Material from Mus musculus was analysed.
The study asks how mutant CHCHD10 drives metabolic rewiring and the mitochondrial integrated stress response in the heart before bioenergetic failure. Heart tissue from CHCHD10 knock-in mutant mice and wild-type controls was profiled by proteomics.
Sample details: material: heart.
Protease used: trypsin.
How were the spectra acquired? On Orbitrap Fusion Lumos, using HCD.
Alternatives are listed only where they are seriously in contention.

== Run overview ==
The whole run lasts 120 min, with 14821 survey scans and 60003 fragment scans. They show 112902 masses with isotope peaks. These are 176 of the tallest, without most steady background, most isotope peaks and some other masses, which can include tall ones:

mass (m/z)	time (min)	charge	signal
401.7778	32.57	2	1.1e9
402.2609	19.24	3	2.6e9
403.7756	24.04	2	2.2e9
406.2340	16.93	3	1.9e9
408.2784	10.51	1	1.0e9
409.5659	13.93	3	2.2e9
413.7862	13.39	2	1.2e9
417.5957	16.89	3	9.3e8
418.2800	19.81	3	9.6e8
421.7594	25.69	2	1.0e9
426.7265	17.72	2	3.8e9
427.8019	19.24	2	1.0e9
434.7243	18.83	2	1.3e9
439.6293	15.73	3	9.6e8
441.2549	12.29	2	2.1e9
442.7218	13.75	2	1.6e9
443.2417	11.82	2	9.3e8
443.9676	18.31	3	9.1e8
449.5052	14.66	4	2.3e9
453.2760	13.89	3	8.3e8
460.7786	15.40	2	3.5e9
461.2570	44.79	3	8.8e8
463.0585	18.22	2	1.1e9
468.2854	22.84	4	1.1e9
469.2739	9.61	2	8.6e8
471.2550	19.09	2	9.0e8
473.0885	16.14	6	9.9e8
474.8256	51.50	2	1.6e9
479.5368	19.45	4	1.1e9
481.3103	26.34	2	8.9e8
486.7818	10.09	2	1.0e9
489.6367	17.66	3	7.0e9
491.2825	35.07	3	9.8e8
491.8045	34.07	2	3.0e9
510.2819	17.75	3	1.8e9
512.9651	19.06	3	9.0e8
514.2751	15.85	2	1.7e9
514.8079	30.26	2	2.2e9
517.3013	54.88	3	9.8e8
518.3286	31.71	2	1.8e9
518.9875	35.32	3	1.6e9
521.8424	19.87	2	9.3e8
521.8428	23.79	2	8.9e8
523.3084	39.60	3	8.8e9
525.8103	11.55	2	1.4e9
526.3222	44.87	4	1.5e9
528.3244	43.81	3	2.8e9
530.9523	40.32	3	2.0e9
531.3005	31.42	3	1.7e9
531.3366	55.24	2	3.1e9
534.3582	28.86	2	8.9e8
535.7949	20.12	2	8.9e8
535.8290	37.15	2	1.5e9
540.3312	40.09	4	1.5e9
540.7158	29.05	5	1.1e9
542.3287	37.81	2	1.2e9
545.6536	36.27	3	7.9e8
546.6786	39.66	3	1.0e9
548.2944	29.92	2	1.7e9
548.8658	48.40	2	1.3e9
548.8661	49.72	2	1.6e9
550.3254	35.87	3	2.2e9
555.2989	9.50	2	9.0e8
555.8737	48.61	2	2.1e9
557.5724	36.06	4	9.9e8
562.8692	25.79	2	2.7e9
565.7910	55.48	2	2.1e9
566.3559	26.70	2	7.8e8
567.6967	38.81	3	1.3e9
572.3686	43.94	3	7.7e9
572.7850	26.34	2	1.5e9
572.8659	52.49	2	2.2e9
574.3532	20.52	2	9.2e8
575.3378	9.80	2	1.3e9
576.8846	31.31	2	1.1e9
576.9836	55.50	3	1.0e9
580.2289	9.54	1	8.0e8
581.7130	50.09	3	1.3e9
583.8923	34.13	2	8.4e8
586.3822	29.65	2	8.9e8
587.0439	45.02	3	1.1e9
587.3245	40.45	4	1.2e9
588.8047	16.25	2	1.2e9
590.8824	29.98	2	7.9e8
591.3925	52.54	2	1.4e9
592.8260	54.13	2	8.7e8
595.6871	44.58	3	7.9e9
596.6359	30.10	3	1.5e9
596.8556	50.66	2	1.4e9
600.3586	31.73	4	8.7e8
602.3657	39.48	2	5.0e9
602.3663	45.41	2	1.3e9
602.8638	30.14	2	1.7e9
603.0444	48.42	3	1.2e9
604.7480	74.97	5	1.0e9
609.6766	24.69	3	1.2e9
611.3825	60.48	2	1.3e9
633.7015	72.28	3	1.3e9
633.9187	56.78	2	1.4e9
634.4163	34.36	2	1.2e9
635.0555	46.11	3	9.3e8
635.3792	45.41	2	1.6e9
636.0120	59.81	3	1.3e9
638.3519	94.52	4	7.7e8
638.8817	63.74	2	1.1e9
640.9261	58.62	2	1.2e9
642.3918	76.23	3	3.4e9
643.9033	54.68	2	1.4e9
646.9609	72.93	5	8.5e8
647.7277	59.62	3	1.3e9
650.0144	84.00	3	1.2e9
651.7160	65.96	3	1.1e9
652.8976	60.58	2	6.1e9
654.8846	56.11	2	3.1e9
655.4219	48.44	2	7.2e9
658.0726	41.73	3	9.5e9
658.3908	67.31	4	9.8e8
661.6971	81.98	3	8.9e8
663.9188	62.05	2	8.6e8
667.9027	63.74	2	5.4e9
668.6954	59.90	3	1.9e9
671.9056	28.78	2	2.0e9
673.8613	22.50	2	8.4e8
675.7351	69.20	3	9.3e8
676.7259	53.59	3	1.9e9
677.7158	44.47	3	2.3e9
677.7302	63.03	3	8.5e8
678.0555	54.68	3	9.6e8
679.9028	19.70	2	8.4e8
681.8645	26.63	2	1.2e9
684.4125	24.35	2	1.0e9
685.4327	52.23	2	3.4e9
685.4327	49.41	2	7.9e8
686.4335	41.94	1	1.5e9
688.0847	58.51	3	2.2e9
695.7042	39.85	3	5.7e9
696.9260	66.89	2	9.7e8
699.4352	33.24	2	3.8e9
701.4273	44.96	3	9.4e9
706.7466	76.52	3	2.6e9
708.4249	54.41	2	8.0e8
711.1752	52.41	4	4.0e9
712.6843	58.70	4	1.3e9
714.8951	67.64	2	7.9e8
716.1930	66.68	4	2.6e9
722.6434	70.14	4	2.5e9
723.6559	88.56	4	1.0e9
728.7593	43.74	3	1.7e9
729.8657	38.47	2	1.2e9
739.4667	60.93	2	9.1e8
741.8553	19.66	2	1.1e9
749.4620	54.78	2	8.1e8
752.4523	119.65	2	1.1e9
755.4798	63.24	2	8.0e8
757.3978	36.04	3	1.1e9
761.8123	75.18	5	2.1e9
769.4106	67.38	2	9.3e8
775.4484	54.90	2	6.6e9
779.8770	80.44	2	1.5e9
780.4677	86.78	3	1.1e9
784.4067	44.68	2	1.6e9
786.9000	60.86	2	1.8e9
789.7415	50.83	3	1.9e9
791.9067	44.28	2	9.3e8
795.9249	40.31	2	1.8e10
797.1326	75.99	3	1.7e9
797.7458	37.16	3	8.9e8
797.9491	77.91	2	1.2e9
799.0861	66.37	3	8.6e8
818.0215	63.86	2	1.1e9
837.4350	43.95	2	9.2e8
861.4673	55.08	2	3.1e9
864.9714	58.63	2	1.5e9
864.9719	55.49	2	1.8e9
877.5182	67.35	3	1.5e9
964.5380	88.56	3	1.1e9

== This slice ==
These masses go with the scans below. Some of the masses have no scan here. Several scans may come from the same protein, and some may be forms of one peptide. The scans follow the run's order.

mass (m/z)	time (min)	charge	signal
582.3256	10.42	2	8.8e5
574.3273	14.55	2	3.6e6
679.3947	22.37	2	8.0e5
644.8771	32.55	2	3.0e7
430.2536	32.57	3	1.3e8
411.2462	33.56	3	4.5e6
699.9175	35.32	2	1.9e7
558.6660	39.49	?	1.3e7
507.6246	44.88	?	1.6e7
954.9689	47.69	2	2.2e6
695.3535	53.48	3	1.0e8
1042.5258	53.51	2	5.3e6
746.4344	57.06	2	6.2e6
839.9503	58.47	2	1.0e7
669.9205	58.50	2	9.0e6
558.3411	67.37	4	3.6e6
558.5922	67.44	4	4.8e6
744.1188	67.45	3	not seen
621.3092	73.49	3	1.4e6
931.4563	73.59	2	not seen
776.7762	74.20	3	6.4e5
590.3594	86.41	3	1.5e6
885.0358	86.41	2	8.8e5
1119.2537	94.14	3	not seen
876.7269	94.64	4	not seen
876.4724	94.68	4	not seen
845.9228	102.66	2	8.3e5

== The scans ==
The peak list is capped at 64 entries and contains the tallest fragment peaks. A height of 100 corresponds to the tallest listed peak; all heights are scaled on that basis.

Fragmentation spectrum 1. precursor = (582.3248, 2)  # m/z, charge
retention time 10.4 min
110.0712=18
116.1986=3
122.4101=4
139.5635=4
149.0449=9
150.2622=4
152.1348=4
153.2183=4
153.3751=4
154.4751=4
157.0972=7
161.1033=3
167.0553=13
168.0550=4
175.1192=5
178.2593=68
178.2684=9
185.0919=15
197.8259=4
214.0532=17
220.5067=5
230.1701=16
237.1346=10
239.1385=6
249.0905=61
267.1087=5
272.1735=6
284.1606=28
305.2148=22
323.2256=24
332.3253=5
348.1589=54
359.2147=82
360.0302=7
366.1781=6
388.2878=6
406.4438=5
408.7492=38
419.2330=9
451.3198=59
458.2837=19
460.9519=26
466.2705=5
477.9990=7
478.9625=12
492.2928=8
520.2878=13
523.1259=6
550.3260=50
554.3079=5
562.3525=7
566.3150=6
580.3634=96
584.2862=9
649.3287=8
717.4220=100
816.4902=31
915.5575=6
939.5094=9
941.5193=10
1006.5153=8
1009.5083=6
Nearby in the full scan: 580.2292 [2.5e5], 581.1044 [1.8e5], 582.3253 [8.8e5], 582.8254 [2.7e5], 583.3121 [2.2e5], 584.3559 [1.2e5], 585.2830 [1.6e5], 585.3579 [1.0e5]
Explained peaks:
451.3198,y1
580.3634,y2
717.4220,y3
816.4902,y4
408.7492,y4++
915.5575,y5
458.2837,y5++
249.0905,b2
348.1589,b3
584.2862,b5
562.3525,y2-H2O
185.0919,b2-CH4SO
284.1606,b3-CH4SO
520.2878,b5-CH4SO
649.3287,b6-CH4SO
550.3260,prec-CH4SO++
237.1346,internal VH
267.1087,internal HE
366.1781,internal VHE
110.0712,imm. H
305.2148,intact tag
Proposed peptide: TM[+15.9949]VVHEK[+304.2071] 98%
Protein: Superoxide dismutase [Cu-Zn] (Sod1, P08228)

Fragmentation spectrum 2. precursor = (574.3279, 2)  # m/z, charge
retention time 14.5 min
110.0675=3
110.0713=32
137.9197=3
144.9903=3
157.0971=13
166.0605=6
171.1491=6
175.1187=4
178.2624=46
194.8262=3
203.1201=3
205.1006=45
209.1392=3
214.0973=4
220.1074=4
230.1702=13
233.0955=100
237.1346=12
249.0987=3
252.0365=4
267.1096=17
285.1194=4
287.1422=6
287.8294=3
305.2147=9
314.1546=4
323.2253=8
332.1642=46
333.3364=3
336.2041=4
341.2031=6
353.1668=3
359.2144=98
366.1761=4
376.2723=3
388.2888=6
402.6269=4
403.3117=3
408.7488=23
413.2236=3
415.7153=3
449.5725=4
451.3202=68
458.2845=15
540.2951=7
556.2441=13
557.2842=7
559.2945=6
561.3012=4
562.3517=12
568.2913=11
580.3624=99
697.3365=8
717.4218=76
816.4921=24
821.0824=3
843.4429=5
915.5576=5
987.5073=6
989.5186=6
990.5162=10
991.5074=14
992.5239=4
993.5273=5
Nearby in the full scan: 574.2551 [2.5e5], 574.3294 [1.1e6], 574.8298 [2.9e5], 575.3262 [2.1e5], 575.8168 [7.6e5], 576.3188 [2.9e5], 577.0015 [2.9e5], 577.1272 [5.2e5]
Against scan 1, the neutral mass is about 15.99 Da lighter. Shared peaks include scan 1's y1, y2, y3, y4, y4++, y5 and y5++. Moved by the same mass: scan 1's b2 to 233.0955, b3 to 332.1642, b5 to 568.2913.
Explained peaks:
451.3202,y1
580.3624,y2
717.4218,y3
816.4921,y4
408.7488,y4++
915.5576,y5
458.2845,y5++
233.0955,b2
332.1642,b3
568.2913,b5
697.3365,b6
562.3517,y2-H2O
314.1546,b3-H2O
413.2236,b4-H2O
205.1006,a2
540.2951,a5
209.1392,internal VH-CO
237.1346,internal VH
249.0987,internal HE-H2O
267.1096,internal HE
336.2041,internal VVH
366.1761,internal VHE
110.0713,imm. H
305.2147,intact tag
Proposed peptide: TMVVHEK[+304.2071] 95%
Protein: Superoxide dismutase [Cu-Zn] (Sod1, P08228)

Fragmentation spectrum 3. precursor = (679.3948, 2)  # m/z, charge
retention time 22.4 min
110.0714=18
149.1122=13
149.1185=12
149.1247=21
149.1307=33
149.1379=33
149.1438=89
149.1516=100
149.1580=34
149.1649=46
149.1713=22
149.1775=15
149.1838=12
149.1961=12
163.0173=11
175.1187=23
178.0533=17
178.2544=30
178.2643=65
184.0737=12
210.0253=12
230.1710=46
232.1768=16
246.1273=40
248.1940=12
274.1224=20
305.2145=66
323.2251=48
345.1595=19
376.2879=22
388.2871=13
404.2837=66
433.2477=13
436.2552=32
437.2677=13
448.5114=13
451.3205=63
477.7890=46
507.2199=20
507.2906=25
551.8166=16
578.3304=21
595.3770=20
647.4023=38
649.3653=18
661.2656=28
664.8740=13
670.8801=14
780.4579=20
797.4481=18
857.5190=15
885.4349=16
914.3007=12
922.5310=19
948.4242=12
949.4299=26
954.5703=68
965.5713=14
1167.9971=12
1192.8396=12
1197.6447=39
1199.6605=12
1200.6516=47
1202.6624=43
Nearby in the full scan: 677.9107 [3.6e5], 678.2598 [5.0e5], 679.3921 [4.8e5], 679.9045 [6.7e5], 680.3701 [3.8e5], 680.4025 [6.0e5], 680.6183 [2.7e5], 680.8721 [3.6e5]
Explained peaks:
451.3205,y1
595.3770,y3
780.4579,y5
922.5310,y7
436.2552,b1
507.2906,b2
578.3304,b3
649.3653,b4
670.8801,prec-NH3++
305.2145,intact tag
Proposed peptide: [+304.2071]-MAAANGSK[+304.2071] 90%
Protein: Poly(rC)-binding protein 4 (Pcbp4, P57724)

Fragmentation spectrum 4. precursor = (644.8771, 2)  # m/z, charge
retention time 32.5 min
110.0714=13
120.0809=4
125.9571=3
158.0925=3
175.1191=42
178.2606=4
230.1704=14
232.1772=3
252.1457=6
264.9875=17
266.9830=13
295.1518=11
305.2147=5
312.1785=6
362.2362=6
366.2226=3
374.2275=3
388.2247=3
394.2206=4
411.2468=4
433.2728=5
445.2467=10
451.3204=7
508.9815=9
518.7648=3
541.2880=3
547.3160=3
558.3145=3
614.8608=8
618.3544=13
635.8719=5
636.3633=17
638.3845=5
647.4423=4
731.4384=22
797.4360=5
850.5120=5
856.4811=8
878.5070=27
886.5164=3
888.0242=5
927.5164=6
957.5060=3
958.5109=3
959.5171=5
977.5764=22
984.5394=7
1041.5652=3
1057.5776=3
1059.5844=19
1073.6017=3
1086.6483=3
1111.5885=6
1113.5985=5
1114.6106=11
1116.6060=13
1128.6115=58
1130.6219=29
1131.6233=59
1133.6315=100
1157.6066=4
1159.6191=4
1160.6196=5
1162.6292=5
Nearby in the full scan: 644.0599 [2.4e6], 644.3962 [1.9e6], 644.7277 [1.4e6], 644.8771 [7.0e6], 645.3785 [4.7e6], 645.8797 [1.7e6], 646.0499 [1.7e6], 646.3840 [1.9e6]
Explained peaks:
175.1191,y1
312.1785,y2
411.2468,y3
558.3145,y4
856.4811,y8
927.5164,y9
362.2362,b1
433.2728,b2
547.3160,b4
618.3544,b5
731.4384,b6
878.5070,b7
977.5764,b8
158.0925,y1-NH3
295.1518,y2-NH3
394.2206,y3-NH3
541.2880,y4-NH3
850.5120,a7
635.8719,prec-H2O++
636.3633,prec-NH3++
110.0714,imm. H
120.0809,imm. F
305.2147,intact tag
Proposed peptide: [+304.2071]-GAGGALFVHR 99%
Protein: NADH dehydrogenase [ubiquinone] flavoprotein 2, mitochondrial (Ndufv2, Q9D6J6)

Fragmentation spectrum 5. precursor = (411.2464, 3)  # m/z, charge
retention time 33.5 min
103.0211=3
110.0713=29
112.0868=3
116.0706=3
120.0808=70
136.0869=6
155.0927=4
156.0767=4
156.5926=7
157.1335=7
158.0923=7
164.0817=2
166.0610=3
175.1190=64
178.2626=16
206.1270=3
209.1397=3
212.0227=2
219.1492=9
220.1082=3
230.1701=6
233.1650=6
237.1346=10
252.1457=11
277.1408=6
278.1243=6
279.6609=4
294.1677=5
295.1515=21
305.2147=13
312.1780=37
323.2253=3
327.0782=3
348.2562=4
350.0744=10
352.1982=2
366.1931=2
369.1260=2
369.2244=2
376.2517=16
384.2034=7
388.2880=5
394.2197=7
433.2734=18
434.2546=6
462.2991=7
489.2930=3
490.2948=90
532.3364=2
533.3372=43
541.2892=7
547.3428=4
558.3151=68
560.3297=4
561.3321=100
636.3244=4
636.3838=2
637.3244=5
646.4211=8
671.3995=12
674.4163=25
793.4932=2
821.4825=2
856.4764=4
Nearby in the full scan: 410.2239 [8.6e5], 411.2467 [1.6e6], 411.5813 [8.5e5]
Relative to scan 4, the neutral mass is about 57.02 Da lighter. Shared peaks include scan 4's y1, y2, y4 and y8. Shifted by that mass: that scan's b2 to 376.2517 (b1 here), b4 to 490.2948 (b3 here), b5 to 561.3321 (b4 here), b6 to 674.4163 (b5 here), b7 to 821.4825 (b6 here).
Explained peaks:
175.1190,y1
312.1780,y2
156.5926,y2++
206.1270,y3++
558.3151,y4
279.6609,y4++
671.3995,y5
856.4764,y8
376.2517,b1
433.2734,b2
490.2948,b3
561.3321,b4
674.4163,b5
821.4825,b6
158.0923,y1-NH3
294.1677,y2-H2O
295.1515,y2-NH3
394.2197,y3-NH3
541.2892,y4-NH3
348.2562,a1
462.2991,a3
533.3372,a4
646.4211,a5
793.4932,a6
209.1397,internal VH-CO
237.1346,internal VH
384.2034,internal FVH
110.0713,imm. H
112.0868,imm. R-NH3
120.0808,imm. F
305.2147,intact tag
Proposed peptide: [+304.2071]-AGGALFVHR 99%
Protein: NADH dehydrogenase [ubiquinone] flavoprotein 2, mitochondrial (Ndufv2, Q9D6J6)

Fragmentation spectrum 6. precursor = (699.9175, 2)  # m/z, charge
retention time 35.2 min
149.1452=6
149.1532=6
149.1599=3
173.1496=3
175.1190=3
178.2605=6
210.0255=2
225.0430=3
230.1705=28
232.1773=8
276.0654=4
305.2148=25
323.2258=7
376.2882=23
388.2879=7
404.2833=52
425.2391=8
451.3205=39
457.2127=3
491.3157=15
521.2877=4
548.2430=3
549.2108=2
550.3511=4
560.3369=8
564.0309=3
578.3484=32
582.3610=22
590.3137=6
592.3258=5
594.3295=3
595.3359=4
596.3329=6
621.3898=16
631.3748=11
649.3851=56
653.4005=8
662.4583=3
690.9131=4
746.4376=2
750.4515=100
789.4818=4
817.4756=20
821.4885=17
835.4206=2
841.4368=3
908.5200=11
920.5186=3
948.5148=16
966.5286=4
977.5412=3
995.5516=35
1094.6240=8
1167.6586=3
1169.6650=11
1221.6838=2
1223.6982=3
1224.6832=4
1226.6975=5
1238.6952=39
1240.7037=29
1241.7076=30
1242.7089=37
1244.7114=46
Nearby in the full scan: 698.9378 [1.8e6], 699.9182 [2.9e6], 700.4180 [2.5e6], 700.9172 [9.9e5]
Explained peaks:
451.3205,y1
582.3610,y2
653.4005,y3
750.4515,y4
821.4885,y5
908.5200,y6
995.5516,y7
404.2833,b1
491.3157,b2
578.3484,b3
649.3851,b4
746.4376,b5
817.4756,b6
948.5148,b7
977.5412,y7-H2O
560.3369,b3-H2O
631.3748,b4-H2O
376.2882,a1
550.3511,a3
621.3898,a4
789.4818,a6
920.5186,a7
690.9131,prec-H2O++
305.2148,intact tag
Proposed peptide: [+304.2071]-VSSAPAMK[+304.2071] 99%
Protein: Synaptopodin-2 (Synpo2, Q91YE8)

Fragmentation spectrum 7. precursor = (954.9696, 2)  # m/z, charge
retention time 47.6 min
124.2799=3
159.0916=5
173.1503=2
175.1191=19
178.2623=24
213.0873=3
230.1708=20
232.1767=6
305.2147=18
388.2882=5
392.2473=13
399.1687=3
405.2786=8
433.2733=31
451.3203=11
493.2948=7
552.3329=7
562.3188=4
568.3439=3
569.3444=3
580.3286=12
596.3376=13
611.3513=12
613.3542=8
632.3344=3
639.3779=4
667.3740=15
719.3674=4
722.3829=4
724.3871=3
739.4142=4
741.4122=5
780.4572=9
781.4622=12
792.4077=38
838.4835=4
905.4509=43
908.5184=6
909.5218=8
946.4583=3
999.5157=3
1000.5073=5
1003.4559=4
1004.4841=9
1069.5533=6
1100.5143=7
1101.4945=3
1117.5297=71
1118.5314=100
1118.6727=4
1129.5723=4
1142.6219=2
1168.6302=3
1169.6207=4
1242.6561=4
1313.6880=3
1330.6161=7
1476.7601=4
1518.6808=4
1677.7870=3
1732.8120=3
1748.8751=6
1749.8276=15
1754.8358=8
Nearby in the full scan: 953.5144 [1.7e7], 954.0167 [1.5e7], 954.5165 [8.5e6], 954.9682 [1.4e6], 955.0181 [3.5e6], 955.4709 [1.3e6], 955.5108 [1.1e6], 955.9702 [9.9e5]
Explained peaks:
175.1191,y1
632.3344,y5
719.3674,y6
905.4509,y7
1117.5297,y9
392.2473,b1
493.2948,b2
580.3286,b3
792.4077,b5
1004.4841,b7
1003.4559,y8-NH3
562.3188,b3-H2O
552.3329,a3
946.4583,prec-NH3++
399.1687,internal PDW
159.0916,imm. W
305.2147,intact tag
Proposed peptide: [+304.2071]-STSPDPDWSSQLER 99%
Protein: Synaptopodin-2 (Synpo2, Q91YE8)
Likely also present: [+304.2071]-QYALQC[+57.0215]VQC[+57.0215]K[+304.2071]/2 at m/z 953.51, with y1 451.3203, b2 596.3376, y2 611.3513, b3 667.3740, y3 739.4142, b4 780.4572, y4 838.4835, b5 908.5184

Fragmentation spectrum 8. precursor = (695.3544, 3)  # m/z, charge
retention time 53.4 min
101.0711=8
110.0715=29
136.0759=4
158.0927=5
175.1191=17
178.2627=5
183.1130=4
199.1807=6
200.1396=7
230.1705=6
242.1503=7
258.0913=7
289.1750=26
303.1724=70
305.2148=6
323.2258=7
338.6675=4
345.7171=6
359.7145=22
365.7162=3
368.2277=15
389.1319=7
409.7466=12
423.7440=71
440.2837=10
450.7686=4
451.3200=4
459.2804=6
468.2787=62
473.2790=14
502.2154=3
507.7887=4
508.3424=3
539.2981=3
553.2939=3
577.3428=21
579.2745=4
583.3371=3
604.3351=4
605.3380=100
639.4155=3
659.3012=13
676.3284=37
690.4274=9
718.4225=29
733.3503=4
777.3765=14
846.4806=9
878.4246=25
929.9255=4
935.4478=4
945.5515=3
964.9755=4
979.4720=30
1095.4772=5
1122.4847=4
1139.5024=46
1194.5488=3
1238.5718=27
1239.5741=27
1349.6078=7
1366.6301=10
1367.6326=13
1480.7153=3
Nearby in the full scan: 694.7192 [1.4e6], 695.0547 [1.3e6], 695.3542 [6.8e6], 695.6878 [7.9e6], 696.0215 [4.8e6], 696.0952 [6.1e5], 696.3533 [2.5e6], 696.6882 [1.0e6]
Explained peaks:
175.1191,y1
579.2745,y4
676.3284,y5
338.6675,y5++
777.3765,y6
878.4246,y7
979.4720,y8
1139.5024,y9
1238.5718,y10
1366.6301,y11
468.2787,b1
605.3380,b2
303.1724,b2++
718.4225,b3
359.7145,b3++
846.4806,b4
423.7440,b4++
945.5515,b5
473.2790,b5++
553.2939,b6++
158.0927,y1-NH3
659.3012,y5-NH3
1122.4847,y9-NH3
1349.6078,y11-NH3
440.2837,a1
577.3428,a2
690.4274,a3
242.1503,internal IQ
258.0913,internal PC[+57.0215]
389.1319,internal PC[+57.0215]M
502.2154,internal PC[+57.0215]ML
101.0711,imm. Q
110.0715,imm. H
136.0759,imm. Y
305.2148,intact tag
1239.5741,y10 M+1
1367.6326,y11 M+1
Proposed peptide: [+304.2071]-YHIQVC[+57.0215]TTTPC[+57.0215]MLR 99%
Protein: NADH dehydrogenase [ubiquinone] flavoprotein 2, mitochondrial (Ndufv2, Q9D6J6)

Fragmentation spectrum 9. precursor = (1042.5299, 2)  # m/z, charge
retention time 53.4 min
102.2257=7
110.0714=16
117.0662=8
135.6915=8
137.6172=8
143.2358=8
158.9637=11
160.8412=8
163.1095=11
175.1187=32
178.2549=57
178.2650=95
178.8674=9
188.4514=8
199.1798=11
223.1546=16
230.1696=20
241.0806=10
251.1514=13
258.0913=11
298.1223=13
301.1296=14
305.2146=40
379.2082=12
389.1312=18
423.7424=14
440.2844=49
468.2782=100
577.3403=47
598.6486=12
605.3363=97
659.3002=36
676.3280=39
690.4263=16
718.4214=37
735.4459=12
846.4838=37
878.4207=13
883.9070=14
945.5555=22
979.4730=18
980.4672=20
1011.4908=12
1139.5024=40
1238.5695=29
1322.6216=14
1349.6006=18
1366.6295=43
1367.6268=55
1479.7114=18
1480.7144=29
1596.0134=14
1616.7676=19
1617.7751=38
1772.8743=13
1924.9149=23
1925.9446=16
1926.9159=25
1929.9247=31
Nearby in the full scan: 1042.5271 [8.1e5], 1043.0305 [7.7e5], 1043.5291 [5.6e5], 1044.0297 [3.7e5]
The same neutral mass as scan 8, at another charge and at about the same time. Recurring here: scan 8's b5, y1, y5, y7, y8, y9, y10 and y11.
Explained peaks:
175.1187,y1
676.3280,y5
878.4207,y7
979.4730,y8
1139.5024,y9
1238.5695,y10
1366.6295,y11
1479.7114,y12
1616.7676,y13
468.2782,b1
605.3363,b2
718.4214,b3
846.4838,b4
945.5555,b5
659.3002,y5-NH3
1349.6006,y11-NH3
440.2844,a1
577.3403,a2
690.4263,a3
223.1546,internal HI-CO
251.1514,internal HI
258.0913,internal PC[+57.0215]
379.2082,internal HIQ
389.1312,internal PC[+57.0215]M
110.0714,imm. H
305.2146,intact tag
1367.6268,y11 M+1
1480.7144,y12 M+1
Proposed peptide: [+304.2071]-YHIQVC[+57.0215]TTTPC[+57.0215]MLR 99%
Protein: NADH dehydrogenase [ubiquinone] flavoprotein 2, mitochondrial (Ndufv2, Q9D6J6)

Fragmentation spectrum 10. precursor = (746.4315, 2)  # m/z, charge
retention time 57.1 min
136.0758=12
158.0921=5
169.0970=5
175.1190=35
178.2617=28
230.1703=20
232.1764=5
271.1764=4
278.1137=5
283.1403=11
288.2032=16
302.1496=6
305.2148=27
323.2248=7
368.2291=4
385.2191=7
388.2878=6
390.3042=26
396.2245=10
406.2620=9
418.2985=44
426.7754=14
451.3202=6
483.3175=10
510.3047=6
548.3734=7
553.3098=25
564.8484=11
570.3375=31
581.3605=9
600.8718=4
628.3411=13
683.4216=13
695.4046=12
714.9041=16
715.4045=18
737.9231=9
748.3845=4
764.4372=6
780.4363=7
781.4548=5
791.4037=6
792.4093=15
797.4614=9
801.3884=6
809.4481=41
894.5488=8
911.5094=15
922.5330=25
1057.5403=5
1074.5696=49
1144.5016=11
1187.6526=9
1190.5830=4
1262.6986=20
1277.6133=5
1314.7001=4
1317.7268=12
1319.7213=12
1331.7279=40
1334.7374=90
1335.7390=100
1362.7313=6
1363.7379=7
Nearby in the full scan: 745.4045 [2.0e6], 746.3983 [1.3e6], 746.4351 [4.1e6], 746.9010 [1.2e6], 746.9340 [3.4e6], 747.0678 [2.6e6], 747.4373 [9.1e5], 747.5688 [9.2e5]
Explained peaks:
175.1190,y1
288.2032,y2
570.3375,y5
683.4216,y6
797.4614,y7
911.5094,y8
1074.5696,y9
418.2985,b1
581.3605,b2
695.4046,b3
809.4481,b4
922.5330,b5
158.0921,y1-NH3
271.1764,y2-NH3
385.2191,y3-NH3
553.3098,y5-NH3
780.4363,y7-NH3
1057.5403,y9-NH3
390.3042,a1
781.4548,a4
737.9231,prec-NH3++
169.0970,internal PA
278.1137,internal YN
283.1403,internal PAN
396.2245,internal NIPA
136.0758,imm. Y
305.2148,intact tag
Proposed peptide: [+304.2071]-IYNNIPANLR 90%
Protein: ATP-dependent clpX-like chaperone, mitochondrial (Clpx, Q9JHS4)

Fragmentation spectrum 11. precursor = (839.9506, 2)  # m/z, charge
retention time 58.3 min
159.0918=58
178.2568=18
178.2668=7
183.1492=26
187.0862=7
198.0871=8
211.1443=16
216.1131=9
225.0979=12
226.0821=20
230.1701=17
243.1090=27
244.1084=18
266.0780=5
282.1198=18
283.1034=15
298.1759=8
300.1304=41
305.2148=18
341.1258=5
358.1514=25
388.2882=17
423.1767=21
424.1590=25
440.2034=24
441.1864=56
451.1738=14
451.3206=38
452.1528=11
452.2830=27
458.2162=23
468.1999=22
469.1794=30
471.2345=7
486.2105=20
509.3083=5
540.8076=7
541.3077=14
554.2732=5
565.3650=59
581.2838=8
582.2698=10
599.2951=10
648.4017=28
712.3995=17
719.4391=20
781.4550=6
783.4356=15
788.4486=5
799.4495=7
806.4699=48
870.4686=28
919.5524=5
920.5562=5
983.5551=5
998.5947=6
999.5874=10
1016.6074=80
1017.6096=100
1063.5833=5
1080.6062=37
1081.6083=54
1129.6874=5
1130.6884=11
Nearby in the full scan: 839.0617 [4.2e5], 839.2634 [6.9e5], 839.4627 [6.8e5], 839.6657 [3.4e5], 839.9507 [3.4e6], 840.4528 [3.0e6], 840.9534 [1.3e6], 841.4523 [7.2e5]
Explained peaks:
451.3206,y1
565.3650,y2
712.3995,y3
783.4356,y4
870.4686,y5
983.5551,y6
1080.6062,y7
540.8076,y7++
243.1090,b2
300.1304,b3
486.2105,b4
599.2951,b5
648.4017,y3-CH4SO
719.4391,y4-CH4SO
806.4699,y5-CH4SO
919.5524,y6-CH4SO
1016.6074,y7-CH4SO
1063.5833,y7-NH3
1129.6874,y8-CH4SO
225.0979,b2-H2O
226.0821,b2-NH3
282.1198,b3-H2O
283.1034,b3-NH3
468.1999,b4-H2O
469.1794,b4-NH3
581.2838,b5-H2O
582.2698,b5-NH3
458.2162,a4
298.1759,internal PIS
358.1514,internal NGW
471.2345,internal NGWL
159.0918,imm. W
305.2148,intact tag
920.5562,y6-CH4SO M+1
1017.6096,y7-CH4SO M+1
Proposed peptide: QNGWLPISAM[+15.9949]NK[+304.2071] 99%
Protein: NADH dehydrogenase [ubiquinone] flavoprotein 2, mitochondrial (Ndufv2, Q9D6J6)

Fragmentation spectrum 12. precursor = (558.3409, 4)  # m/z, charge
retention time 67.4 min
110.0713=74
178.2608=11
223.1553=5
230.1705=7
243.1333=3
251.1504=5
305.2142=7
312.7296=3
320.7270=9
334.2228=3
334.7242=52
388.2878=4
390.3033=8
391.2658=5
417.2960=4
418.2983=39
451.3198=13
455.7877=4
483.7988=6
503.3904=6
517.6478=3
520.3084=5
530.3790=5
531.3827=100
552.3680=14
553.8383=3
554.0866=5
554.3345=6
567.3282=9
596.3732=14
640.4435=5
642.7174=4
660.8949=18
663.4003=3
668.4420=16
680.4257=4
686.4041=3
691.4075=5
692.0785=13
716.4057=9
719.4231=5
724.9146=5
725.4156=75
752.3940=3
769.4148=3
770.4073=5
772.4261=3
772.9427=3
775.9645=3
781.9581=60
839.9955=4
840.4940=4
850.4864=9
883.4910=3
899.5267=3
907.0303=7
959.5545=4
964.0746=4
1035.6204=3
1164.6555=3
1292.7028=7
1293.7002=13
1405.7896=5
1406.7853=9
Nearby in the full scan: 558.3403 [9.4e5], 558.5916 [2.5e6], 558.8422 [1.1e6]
Explained peaks:
451.3198,y1
552.3680,y2
680.4257,y3
596.3732,y7++
660.8949,y8++
725.4156,y9++
781.9581,y10++
850.4864,y11++
567.3282,y11+++
907.0303,y12++
418.2983,b1
531.3827,b2
668.4420,b3
334.7242,b3++
391.2658,b4++
455.7877,b5++
520.3084,b6++
719.4231,b9++
775.9645,b10++
517.6478,b10+++
839.9955,b11++
663.4003,y3-NH3
716.4057,y9-H2O++
390.3033,a1
503.3904,a2
640.4435,a3
553.8383,prec-H2O++++
554.0866,prec-NH3++++
223.1553,internal LH-CO
243.1333,internal IE
251.1504,internal LH
110.0713,imm. H
305.2142,intact tag
554.3345,prec-NH3++++ M+1
840.4940,b11++ M+1
Proposed peptide: [+304.2071]-LLHIEELRELQTK[+304.2071] 99%
Protein: RNA transcription, translation and transport factor protein (RTRAF, Q9CQE8)

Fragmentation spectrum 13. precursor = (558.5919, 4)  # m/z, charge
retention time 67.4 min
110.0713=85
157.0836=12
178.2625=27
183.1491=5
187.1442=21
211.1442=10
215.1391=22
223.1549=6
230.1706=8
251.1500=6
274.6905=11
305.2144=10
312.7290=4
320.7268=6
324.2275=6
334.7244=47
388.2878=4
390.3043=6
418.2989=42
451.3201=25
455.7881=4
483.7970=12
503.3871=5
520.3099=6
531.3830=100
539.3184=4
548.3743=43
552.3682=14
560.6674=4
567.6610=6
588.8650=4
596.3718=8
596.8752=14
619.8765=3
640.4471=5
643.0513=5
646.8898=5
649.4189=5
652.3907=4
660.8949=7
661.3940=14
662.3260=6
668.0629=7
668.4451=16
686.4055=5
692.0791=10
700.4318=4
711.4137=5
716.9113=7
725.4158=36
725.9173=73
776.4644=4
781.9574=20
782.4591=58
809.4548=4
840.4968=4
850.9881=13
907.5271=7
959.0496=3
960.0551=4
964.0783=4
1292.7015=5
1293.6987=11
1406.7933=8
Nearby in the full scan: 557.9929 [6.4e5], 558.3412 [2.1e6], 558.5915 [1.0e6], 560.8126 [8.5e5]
Relative to scan 12, the neutral mass is about 1.00 Da heavier. Recurring here: scan 12's b1, b2, b3, b3++, b5++, b6++, y1 and y2. Shifted by that mass, divided by the ion's charge: that scan's b11++ to 840.4968, y7++ to 596.8752, y8++ to 661.3940, y9++ to 725.9173, y10++ to 782.4591.
Explained peaks:
451.3201,y1
552.3682,y2
596.8752,y7++
661.3940,y8++
725.9173,y9++
782.4591,y10++
850.9881,y11++
567.6610,y11+++
907.5271,y12++
418.2989,b1
531.3830,b2
668.4451,b3
334.7244,b3++
455.7881,b5++
520.3099,b6++
840.4968,b11++
560.6674,b11+++
652.3907,y8-H2O++
716.9113,y9-H2O++
390.3043,a1
503.3871,a2
640.4471,a3
223.1549,internal LH-CO
251.1500,internal LH
110.0713,imm. H
305.2144,intact tag
Proposed peptide: [+304.2071]-LLHIEELRELQ[+0.9840]TK[+304.2071] 65%; or [+304.2071]-LLHIEELRELQTK[+304.2071] at M+1 20%
Protein: RNA transcription, translation and transport factor protein (RTRAF, Q9CQE8), if the peptide is right

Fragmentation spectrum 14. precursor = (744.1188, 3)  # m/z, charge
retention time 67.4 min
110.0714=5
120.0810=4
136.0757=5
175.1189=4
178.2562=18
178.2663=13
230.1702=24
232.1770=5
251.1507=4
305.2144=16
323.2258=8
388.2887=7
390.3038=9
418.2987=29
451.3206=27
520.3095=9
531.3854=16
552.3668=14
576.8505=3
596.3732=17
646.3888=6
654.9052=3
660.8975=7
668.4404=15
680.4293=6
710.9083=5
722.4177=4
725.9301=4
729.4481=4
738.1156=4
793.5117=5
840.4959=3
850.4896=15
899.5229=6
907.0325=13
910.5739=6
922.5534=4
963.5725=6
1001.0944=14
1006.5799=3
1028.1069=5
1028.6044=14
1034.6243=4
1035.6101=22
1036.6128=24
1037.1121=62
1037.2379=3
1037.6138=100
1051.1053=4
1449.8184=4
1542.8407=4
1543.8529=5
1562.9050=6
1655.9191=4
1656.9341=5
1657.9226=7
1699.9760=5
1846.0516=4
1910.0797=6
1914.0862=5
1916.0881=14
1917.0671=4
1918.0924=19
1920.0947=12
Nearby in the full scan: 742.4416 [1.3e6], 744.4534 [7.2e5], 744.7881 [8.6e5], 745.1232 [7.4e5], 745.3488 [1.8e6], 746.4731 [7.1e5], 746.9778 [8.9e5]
The same neutral mass as scan 12, at another charge and at about the same time. The peaks in common include that scan's b6++, y1, y2, y3, y7++, y8++, y11++ and y12++.
Explained peaks:
451.3206,y1
552.3668,y2
680.4293,y3
793.5117,y4
922.5534,y5
596.3732,y7++
660.8975,y8++
1449.8184,y9
1562.9050,y10
1699.9760,y11
850.4896,y11++
907.0325,y12++
418.2987,b1
531.3854,b2
668.4404,b3
910.5739,b5
520.3095,b6++
576.8505,b7++
654.9052,b8++
646.3888,b8-NH3++
710.9083,b9-NH3++
390.3038,a1
738.1156,prec-H2O+++
110.0714,imm. H
305.2144,intact tag
Proposed peptide: [+304.2071]-LLHIEELRELQTK[+304.2071] 99%
Protein: RNA transcription, translation and transport factor protein (RTRAF, Q9CQE8)

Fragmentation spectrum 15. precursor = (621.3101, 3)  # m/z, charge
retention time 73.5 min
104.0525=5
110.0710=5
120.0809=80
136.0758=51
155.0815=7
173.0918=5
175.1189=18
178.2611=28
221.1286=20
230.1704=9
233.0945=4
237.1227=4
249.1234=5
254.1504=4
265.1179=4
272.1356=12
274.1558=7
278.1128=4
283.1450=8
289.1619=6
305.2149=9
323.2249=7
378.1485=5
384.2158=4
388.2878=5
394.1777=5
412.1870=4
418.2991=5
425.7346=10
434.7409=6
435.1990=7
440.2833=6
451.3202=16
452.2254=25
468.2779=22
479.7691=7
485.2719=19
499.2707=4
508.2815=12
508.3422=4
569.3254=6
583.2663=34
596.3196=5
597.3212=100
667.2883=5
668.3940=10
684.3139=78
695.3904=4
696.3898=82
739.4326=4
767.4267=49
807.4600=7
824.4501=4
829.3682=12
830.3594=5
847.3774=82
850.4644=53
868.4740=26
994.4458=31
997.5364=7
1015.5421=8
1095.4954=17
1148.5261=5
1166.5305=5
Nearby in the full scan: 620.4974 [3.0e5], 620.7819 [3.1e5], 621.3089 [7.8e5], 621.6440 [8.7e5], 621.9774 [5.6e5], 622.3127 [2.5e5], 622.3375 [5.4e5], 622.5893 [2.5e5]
Explained peaks:
175.1189,y1
289.1619,y2
452.2254,y3
583.2663,y4
684.3139,y5
847.3774,y6
994.4458,y7
1095.4954,y8
1166.5305,y9
468.2779,b1
597.3212,b2
696.3898,b3
767.4267,b4
868.4740,b5
1015.5421,b6
272.1356,y2-NH3
435.1990,y3-NH3
667.2883,y5-NH3
829.3682,y6-H2O
1148.5261,y9-H2O
850.4644,b5-H2O
997.5364,b6-H2O
440.2833,a1
569.3254,a2
668.3940,a3
739.4326,a4
155.0815,internal AT-H2O
173.0918,internal AT
221.1286,internal TF-CO
233.0945,internal TM
237.1227,internal YT-CO
249.1234,internal TF
265.1179,internal YT
278.1128,internal YN
394.1777,internal TFY-H2O
412.1870,internal TFY
104.0525,imm. M
120.0809,imm. F
136.0758,imm. Y
305.2149,intact tag
Proposed peptide: [+304.2071]-YEVATFYTMYNR 99%
Protein: NADH dehydrogenase [ubiquinone] flavoprotein 2, mitochondrial (Ndufv2, Q9D6J6)

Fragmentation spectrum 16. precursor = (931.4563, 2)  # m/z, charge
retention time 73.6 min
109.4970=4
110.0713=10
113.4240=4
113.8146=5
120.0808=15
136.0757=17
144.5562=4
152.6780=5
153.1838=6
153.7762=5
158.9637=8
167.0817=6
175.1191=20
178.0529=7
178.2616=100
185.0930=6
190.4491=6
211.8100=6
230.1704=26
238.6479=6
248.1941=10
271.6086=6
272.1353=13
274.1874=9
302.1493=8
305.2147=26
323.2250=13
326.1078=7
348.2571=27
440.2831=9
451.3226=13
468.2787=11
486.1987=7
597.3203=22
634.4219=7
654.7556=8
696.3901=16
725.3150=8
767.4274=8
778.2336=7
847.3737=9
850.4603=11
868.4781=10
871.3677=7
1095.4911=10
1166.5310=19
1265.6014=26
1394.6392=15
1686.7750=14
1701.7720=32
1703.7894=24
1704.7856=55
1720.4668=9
The same neutral mass as scan 15, in a different charge state and at about the same time. The peaks in common include that scan's b2, b3, b4, b5, y1, y6, y8 and y9.
Explained peaks:
175.1191,y1
847.3737,y6
1095.4911,y8
1166.5310,y9
1265.6014,y10
1394.6392,y11
468.2787,b1
597.3203,b2
696.3901,b3
767.4274,b4
868.4781,b5
272.1353,y2-NH3
850.4603,b5-H2O
440.2831,a1
120.0808,imm. F
136.0757,imm. Y
305.2147,intact tag
Proposed peptide: [+304.2071]-YEVATFYTMYNR 99%
Protein: NADH dehydrogenase [ubiquinone] flavoprotein 2, mitochondrial (Ndufv2, Q9D6J6)

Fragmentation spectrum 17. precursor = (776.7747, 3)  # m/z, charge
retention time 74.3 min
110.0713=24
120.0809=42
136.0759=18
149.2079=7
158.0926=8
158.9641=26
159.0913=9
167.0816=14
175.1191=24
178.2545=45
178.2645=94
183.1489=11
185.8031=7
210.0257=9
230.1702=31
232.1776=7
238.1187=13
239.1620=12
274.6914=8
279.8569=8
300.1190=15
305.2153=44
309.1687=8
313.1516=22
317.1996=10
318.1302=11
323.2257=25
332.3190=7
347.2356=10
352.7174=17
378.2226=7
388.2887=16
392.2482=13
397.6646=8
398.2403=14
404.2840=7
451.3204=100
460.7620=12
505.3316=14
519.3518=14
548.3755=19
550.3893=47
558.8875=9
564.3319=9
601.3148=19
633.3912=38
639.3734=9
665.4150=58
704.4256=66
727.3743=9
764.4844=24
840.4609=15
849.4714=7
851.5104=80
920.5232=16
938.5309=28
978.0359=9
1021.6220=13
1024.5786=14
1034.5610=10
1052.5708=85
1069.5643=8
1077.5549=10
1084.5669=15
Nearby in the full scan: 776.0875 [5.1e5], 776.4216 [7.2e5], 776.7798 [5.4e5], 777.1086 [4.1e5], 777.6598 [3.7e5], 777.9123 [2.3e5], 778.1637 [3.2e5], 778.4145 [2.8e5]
Explained peaks:
451.3204,y1
550.3893,y2
665.4150,y3
764.4844,y4
1021.6220,y7
392.2482,b1
505.3316,b2
633.3912,b3
704.4256,b4
938.5309,b6
1052.5708,b7
920.5232,b6-H2O
1034.5610,b7-H2O
1024.5786,a7
313.1516,internal PSAG
120.0809,imm. F
305.2153,intact tag
Proposed peptide: [+304.2071]-SLQAFSNPSAGISVDVK[+304.2071] 99%
Protein: 5'-3' exonuclease PLD4 (Pld4, Q8BG07)

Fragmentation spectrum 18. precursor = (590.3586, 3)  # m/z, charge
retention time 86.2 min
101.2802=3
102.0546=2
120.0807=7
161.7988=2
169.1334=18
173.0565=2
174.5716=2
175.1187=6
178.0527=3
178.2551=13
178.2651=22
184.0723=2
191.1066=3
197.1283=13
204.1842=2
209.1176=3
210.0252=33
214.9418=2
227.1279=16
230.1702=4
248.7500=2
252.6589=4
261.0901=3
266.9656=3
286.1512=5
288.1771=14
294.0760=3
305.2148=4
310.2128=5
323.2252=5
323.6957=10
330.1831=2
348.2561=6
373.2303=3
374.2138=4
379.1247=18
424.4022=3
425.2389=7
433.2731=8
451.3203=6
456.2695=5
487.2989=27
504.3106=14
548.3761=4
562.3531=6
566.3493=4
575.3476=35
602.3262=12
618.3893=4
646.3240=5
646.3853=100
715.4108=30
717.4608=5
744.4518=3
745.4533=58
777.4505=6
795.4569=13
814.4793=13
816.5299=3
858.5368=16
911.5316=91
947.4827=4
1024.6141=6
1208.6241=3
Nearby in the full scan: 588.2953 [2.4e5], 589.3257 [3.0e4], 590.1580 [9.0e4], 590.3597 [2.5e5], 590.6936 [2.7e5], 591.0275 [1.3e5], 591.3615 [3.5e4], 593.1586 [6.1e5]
Explained peaks:
175.1187,y1
374.2138,y3
487.2989,y4
602.3262,y5
715.4108,y6
814.4793,y7
911.5316,y8
456.2695,y8++
1024.6141,y9
433.2731,b1
504.3106,b2
575.3476,b3
646.3853,b4
745.4533,b5
858.5368,b6
286.1512,y2-NH3
618.3893,a4
717.4608,a5
169.1334,internal PV-CO
197.1283,internal PV
310.2128,internal VLP
425.2389,internal PVLD
305.2148,intact tag
Proposed peptide: [+304.2071]-QAAAVLPVLDLAQR 99%
Protein: NADH dehydrogenase [ubiquinone] flavoprotein 2, mitochondrial (Ndufv2, Q9D6J6)

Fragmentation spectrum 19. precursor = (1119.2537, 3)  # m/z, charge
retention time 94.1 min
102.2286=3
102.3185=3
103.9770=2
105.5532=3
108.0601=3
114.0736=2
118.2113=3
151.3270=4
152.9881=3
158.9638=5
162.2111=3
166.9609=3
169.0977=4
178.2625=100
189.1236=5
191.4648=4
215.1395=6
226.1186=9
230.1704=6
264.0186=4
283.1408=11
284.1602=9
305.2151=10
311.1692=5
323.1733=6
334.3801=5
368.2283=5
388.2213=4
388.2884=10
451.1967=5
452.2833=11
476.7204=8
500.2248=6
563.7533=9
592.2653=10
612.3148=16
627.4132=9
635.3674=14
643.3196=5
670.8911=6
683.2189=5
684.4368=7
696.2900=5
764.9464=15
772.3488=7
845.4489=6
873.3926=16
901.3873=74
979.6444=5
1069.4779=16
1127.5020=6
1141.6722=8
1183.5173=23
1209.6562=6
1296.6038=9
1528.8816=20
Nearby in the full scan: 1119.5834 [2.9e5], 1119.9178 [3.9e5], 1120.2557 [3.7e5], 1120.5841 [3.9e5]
Explained peaks:
189.1236,y2
388.2213,y4
845.4489,y9
1528.8816,y13
764.9464,y13++
452.2833,b1
612.3148,b2
772.3488,b3
901.3873,b4
1069.4779,b6
1183.5173,b8
1296.6038,b9
873.3926,a4
226.1186,internal PAG
283.1408,internal PAGG
627.4132,internal PPK[+304.2071]
684.4368,internal PPK[+304.2071]G
305.2151,intact tag
Proposed peptide: [+304.2071]-FC[+57.0215]C[+57.0215]EPAGGLTSLTEPPK[+304.2071]GPGFGVQAGL 90%
Protein: NADH dehydrogenase [ubiquinone] flavoprotein 2, mitochondrial (Ndufv2, Q9D6J6)

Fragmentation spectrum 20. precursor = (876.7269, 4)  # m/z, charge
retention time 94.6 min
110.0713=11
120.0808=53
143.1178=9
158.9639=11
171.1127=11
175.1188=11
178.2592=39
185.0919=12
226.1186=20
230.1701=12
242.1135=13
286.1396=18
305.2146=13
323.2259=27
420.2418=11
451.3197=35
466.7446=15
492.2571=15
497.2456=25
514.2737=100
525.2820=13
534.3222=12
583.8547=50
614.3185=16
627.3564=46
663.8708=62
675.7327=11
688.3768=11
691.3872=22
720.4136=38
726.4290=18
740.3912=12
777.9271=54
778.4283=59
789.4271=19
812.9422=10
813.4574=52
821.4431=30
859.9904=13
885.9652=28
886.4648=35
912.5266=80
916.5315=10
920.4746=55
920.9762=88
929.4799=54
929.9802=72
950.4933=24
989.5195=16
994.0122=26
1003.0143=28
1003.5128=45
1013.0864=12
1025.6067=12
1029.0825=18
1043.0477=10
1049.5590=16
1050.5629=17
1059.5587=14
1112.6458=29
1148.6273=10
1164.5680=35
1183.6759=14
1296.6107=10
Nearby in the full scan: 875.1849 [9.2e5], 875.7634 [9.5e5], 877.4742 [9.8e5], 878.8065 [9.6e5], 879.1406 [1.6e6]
Explained peaks:
175.1188,y1
514.2737,y4
627.3564,y5
726.4290,y6
813.4574,y7
912.5266,y8
1025.6067,y9
1112.6458,y10
1183.6759,y11
420.2418,b1
534.3222,b5++
583.8547,b6++
663.8708,b7++
720.4136,b8++
777.9271,b9++
821.4431,b10++
885.9652,b11++
929.4799,b12++
1003.0143,b13++
1059.5587,b14++
497.2456,y4-NH3
920.4746,b12-H2O++
994.0122,b13-H2O++
226.1186,internal PQ
120.0808,imm. F
305.2146,intact tag
778.4283,b9++ M+1
886.4648,b11++ M+1
920.9762,b12-H2O++ M+1
929.9802,b12++ M+1
1003.5128,b13++ M+1
Proposed peptide: [+304.2071]-DK[+304.2071]ASGVC[+57.0215]IDSESFLTTASIVSVLPQNR at M+1 99%
Protein: Secernin-1 (Scrn1, Q9CZC8)

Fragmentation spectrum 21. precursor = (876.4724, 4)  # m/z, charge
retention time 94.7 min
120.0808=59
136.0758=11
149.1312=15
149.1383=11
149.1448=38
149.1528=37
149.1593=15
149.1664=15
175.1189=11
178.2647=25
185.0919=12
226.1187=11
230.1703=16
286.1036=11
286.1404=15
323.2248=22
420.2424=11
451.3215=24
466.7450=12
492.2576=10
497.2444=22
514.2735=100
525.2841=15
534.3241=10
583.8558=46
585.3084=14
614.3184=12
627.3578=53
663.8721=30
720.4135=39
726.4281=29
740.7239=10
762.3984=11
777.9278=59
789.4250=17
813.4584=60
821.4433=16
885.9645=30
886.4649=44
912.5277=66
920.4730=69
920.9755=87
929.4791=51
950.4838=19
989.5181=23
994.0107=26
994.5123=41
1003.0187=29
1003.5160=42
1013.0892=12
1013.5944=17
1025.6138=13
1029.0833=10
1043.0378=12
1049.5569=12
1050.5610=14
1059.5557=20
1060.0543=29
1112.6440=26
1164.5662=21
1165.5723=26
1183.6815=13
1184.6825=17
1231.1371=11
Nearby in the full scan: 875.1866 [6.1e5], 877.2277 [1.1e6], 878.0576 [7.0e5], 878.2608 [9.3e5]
Explained peaks:
175.1189,y1
514.2735,y4
627.3578,y5
726.4281,y6
813.4584,y7
912.5277,y8
1025.6138,y9
1112.6440,y10
1183.6815,y11
420.2424,b1
534.3241,b5++
583.8558,b6++
663.8721,b7++
720.4135,b8++
777.9278,b9++
821.4433,b10++
885.9645,b11++
929.4791,b12++
1003.0187,b13++
1059.5557,b14++
497.2444,y4-NH3
920.4730,b12-H2O++
920.9755,b12-NH3++
994.0107,b13-H2O++
1050.5610,b14-H2O++
1231.1371,b18-NH3++
226.1187,internal PQ
120.0808,imm. F
886.4649,b11++ M+1
994.5123,b13-H2O++ M+1
1003.5160,b13++ M+1
1060.0543,b14++ M+1
1184.6825,y11 M+1
Proposed peptide: [+304.2071]-DK[+304.2071]ASGVC[+57.0215]IDSESFLTTASIVSVLPQNR 99%
Protein: Secernin-1 (Scrn1, Q9CZC8)

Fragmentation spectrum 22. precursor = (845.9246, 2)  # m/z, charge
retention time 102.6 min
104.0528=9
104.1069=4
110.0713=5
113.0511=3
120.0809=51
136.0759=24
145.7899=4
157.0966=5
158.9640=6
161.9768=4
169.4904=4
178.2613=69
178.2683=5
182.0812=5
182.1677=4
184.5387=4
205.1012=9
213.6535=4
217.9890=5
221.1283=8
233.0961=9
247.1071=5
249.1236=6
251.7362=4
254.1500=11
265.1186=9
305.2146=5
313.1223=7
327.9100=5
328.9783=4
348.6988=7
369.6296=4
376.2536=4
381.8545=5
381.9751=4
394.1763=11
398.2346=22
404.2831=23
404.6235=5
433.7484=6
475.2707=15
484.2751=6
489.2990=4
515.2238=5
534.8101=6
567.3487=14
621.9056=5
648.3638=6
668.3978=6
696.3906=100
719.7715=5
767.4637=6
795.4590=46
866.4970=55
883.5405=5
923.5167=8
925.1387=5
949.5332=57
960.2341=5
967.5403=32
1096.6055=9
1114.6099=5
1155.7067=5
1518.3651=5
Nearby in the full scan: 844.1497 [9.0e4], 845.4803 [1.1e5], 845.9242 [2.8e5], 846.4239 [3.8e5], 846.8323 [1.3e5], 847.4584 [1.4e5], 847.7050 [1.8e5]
Explained peaks:
182.0812,y1
313.1223,y2
404.2831,b1
567.3487,b2
696.3906,b3
795.4590,b4
866.4970,b5
967.5403,b6
1114.6099,b7
949.5332,b6-H2O
1096.6055,b7-H2O
668.3978,a3
767.4637,a4
205.1012,internal TM-CO
221.1283,internal TF-CO
233.0961,internal TM
247.1071,internal YT-H2O
249.1236,internal TF
265.1186,internal YT
104.0528,imm. M
120.0809,imm. F
136.0759,imm. Y
305.2146,intact tag
Proposed peptide: [+304.2071]-VYEVATFYTMY 99%
Protein: NADH dehydrogenase [ubiquinone] flavoprotein 2, mitochondrial (Ndufv2, Q9D6J6)

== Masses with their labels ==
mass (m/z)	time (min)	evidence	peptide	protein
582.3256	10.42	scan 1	TM[+15.9949]VVHEK[+304.2071]	Sod1
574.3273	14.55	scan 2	TMVVHEK[+304.2071]	Sod1
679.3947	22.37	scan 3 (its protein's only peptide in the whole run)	[+304.2071]-MAAANGSK[+304.2071]	Pcbp4 (rests on one peptide)
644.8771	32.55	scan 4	[+304.2071]-GAGGALFVHR	Ndufv2
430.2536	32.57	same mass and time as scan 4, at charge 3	[+304.2071]-GAGGALFVHR	Ndufv2
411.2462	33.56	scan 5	[+304.2071]-AGGALFVHR	Ndufv2
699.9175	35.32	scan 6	[+304.2071]-VSSAPAMK[+304.2071]	Synpo2
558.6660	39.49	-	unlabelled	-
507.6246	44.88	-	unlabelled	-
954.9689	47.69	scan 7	[+304.2071]-STSPDPDWSSQLER	Synpo2
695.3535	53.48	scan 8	[+304.2071]-YHIQVC[+57.0215]TTTPC[+57.0215]MLR	Ndufv2
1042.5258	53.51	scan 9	[+304.2071]-YHIQVC[+57.0215]TTTPC[+57.0215]MLR	Ndufv2
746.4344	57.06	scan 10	[+304.2071]-IYNNIPANLR	Clpx
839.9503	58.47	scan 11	QNGWLPISAM[+15.9949]NK[+304.2071]	Ndufv2
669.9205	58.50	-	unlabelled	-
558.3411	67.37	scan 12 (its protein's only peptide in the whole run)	[+304.2071]-LLHIEELRELQTK[+304.2071]	RTRAF (rests on one peptide)
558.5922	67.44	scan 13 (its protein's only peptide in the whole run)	[+304.2071]-LLHIEELRELQ[+0.9840]TK[+304.2071] (uncertain)	RTRAF, if the peptide is right (rests on one peptide)
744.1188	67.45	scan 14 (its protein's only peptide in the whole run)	[+304.2071]-LLHIEELRELQTK[+304.2071]	RTRAF (rests on one peptide)
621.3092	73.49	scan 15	[+304.2071]-YEVATFYTMYNR	Ndufv2
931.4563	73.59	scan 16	[+304.2071]-YEVATFYTMYNR	Ndufv2
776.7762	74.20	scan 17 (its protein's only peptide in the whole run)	[+304.2071]-SLQAFSNPSAGISVDVK[+304.2071]	Pld4 (rests on one peptide)
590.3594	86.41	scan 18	[+304.2071]-QAAAVLPVLDLAQR	Ndufv2
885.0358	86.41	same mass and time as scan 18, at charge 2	[+304.2071]-QAAAVLPVLDLAQR	Ndufv2
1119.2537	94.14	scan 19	[+304.2071]-FC[+57.0215]C[+57.0215]EPAGGLTSLTEPPK[+304.2071]GPGFGVQAGL	Ndufv2
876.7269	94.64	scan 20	[+304.2071]-DK[+304.2071]ASGVC[+57.0215]IDSESFLTTASIVSVLPQNR at M+1	Scrn1
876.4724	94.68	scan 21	[+304.2071]-DK[+304.2071]ASGVC[+57.0215]IDSESFLTTASIVSVLPQNR	Scrn1
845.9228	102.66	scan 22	[+304.2071]-VYEVATFYTMY	Ndufv2

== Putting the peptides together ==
- Scans 4, 5, 8, 9, 11, 15, 16, 18, 19 and 22: 8 peptides of NADH dehydrogenase [ubiquinone] flavoprotein 2, mitochondrial (Ndufv2, Q9D6J6). These scans cover residues 32-41, 74-99, 111-123, 129-142 and 222-248 of its 248 residues.
- Scans 6 and 7: 2 peptides of Synaptopodin-2 (Synpo2, Q91YE8). These scans cover residues 218-231 and 989-996 of its 1087 residues.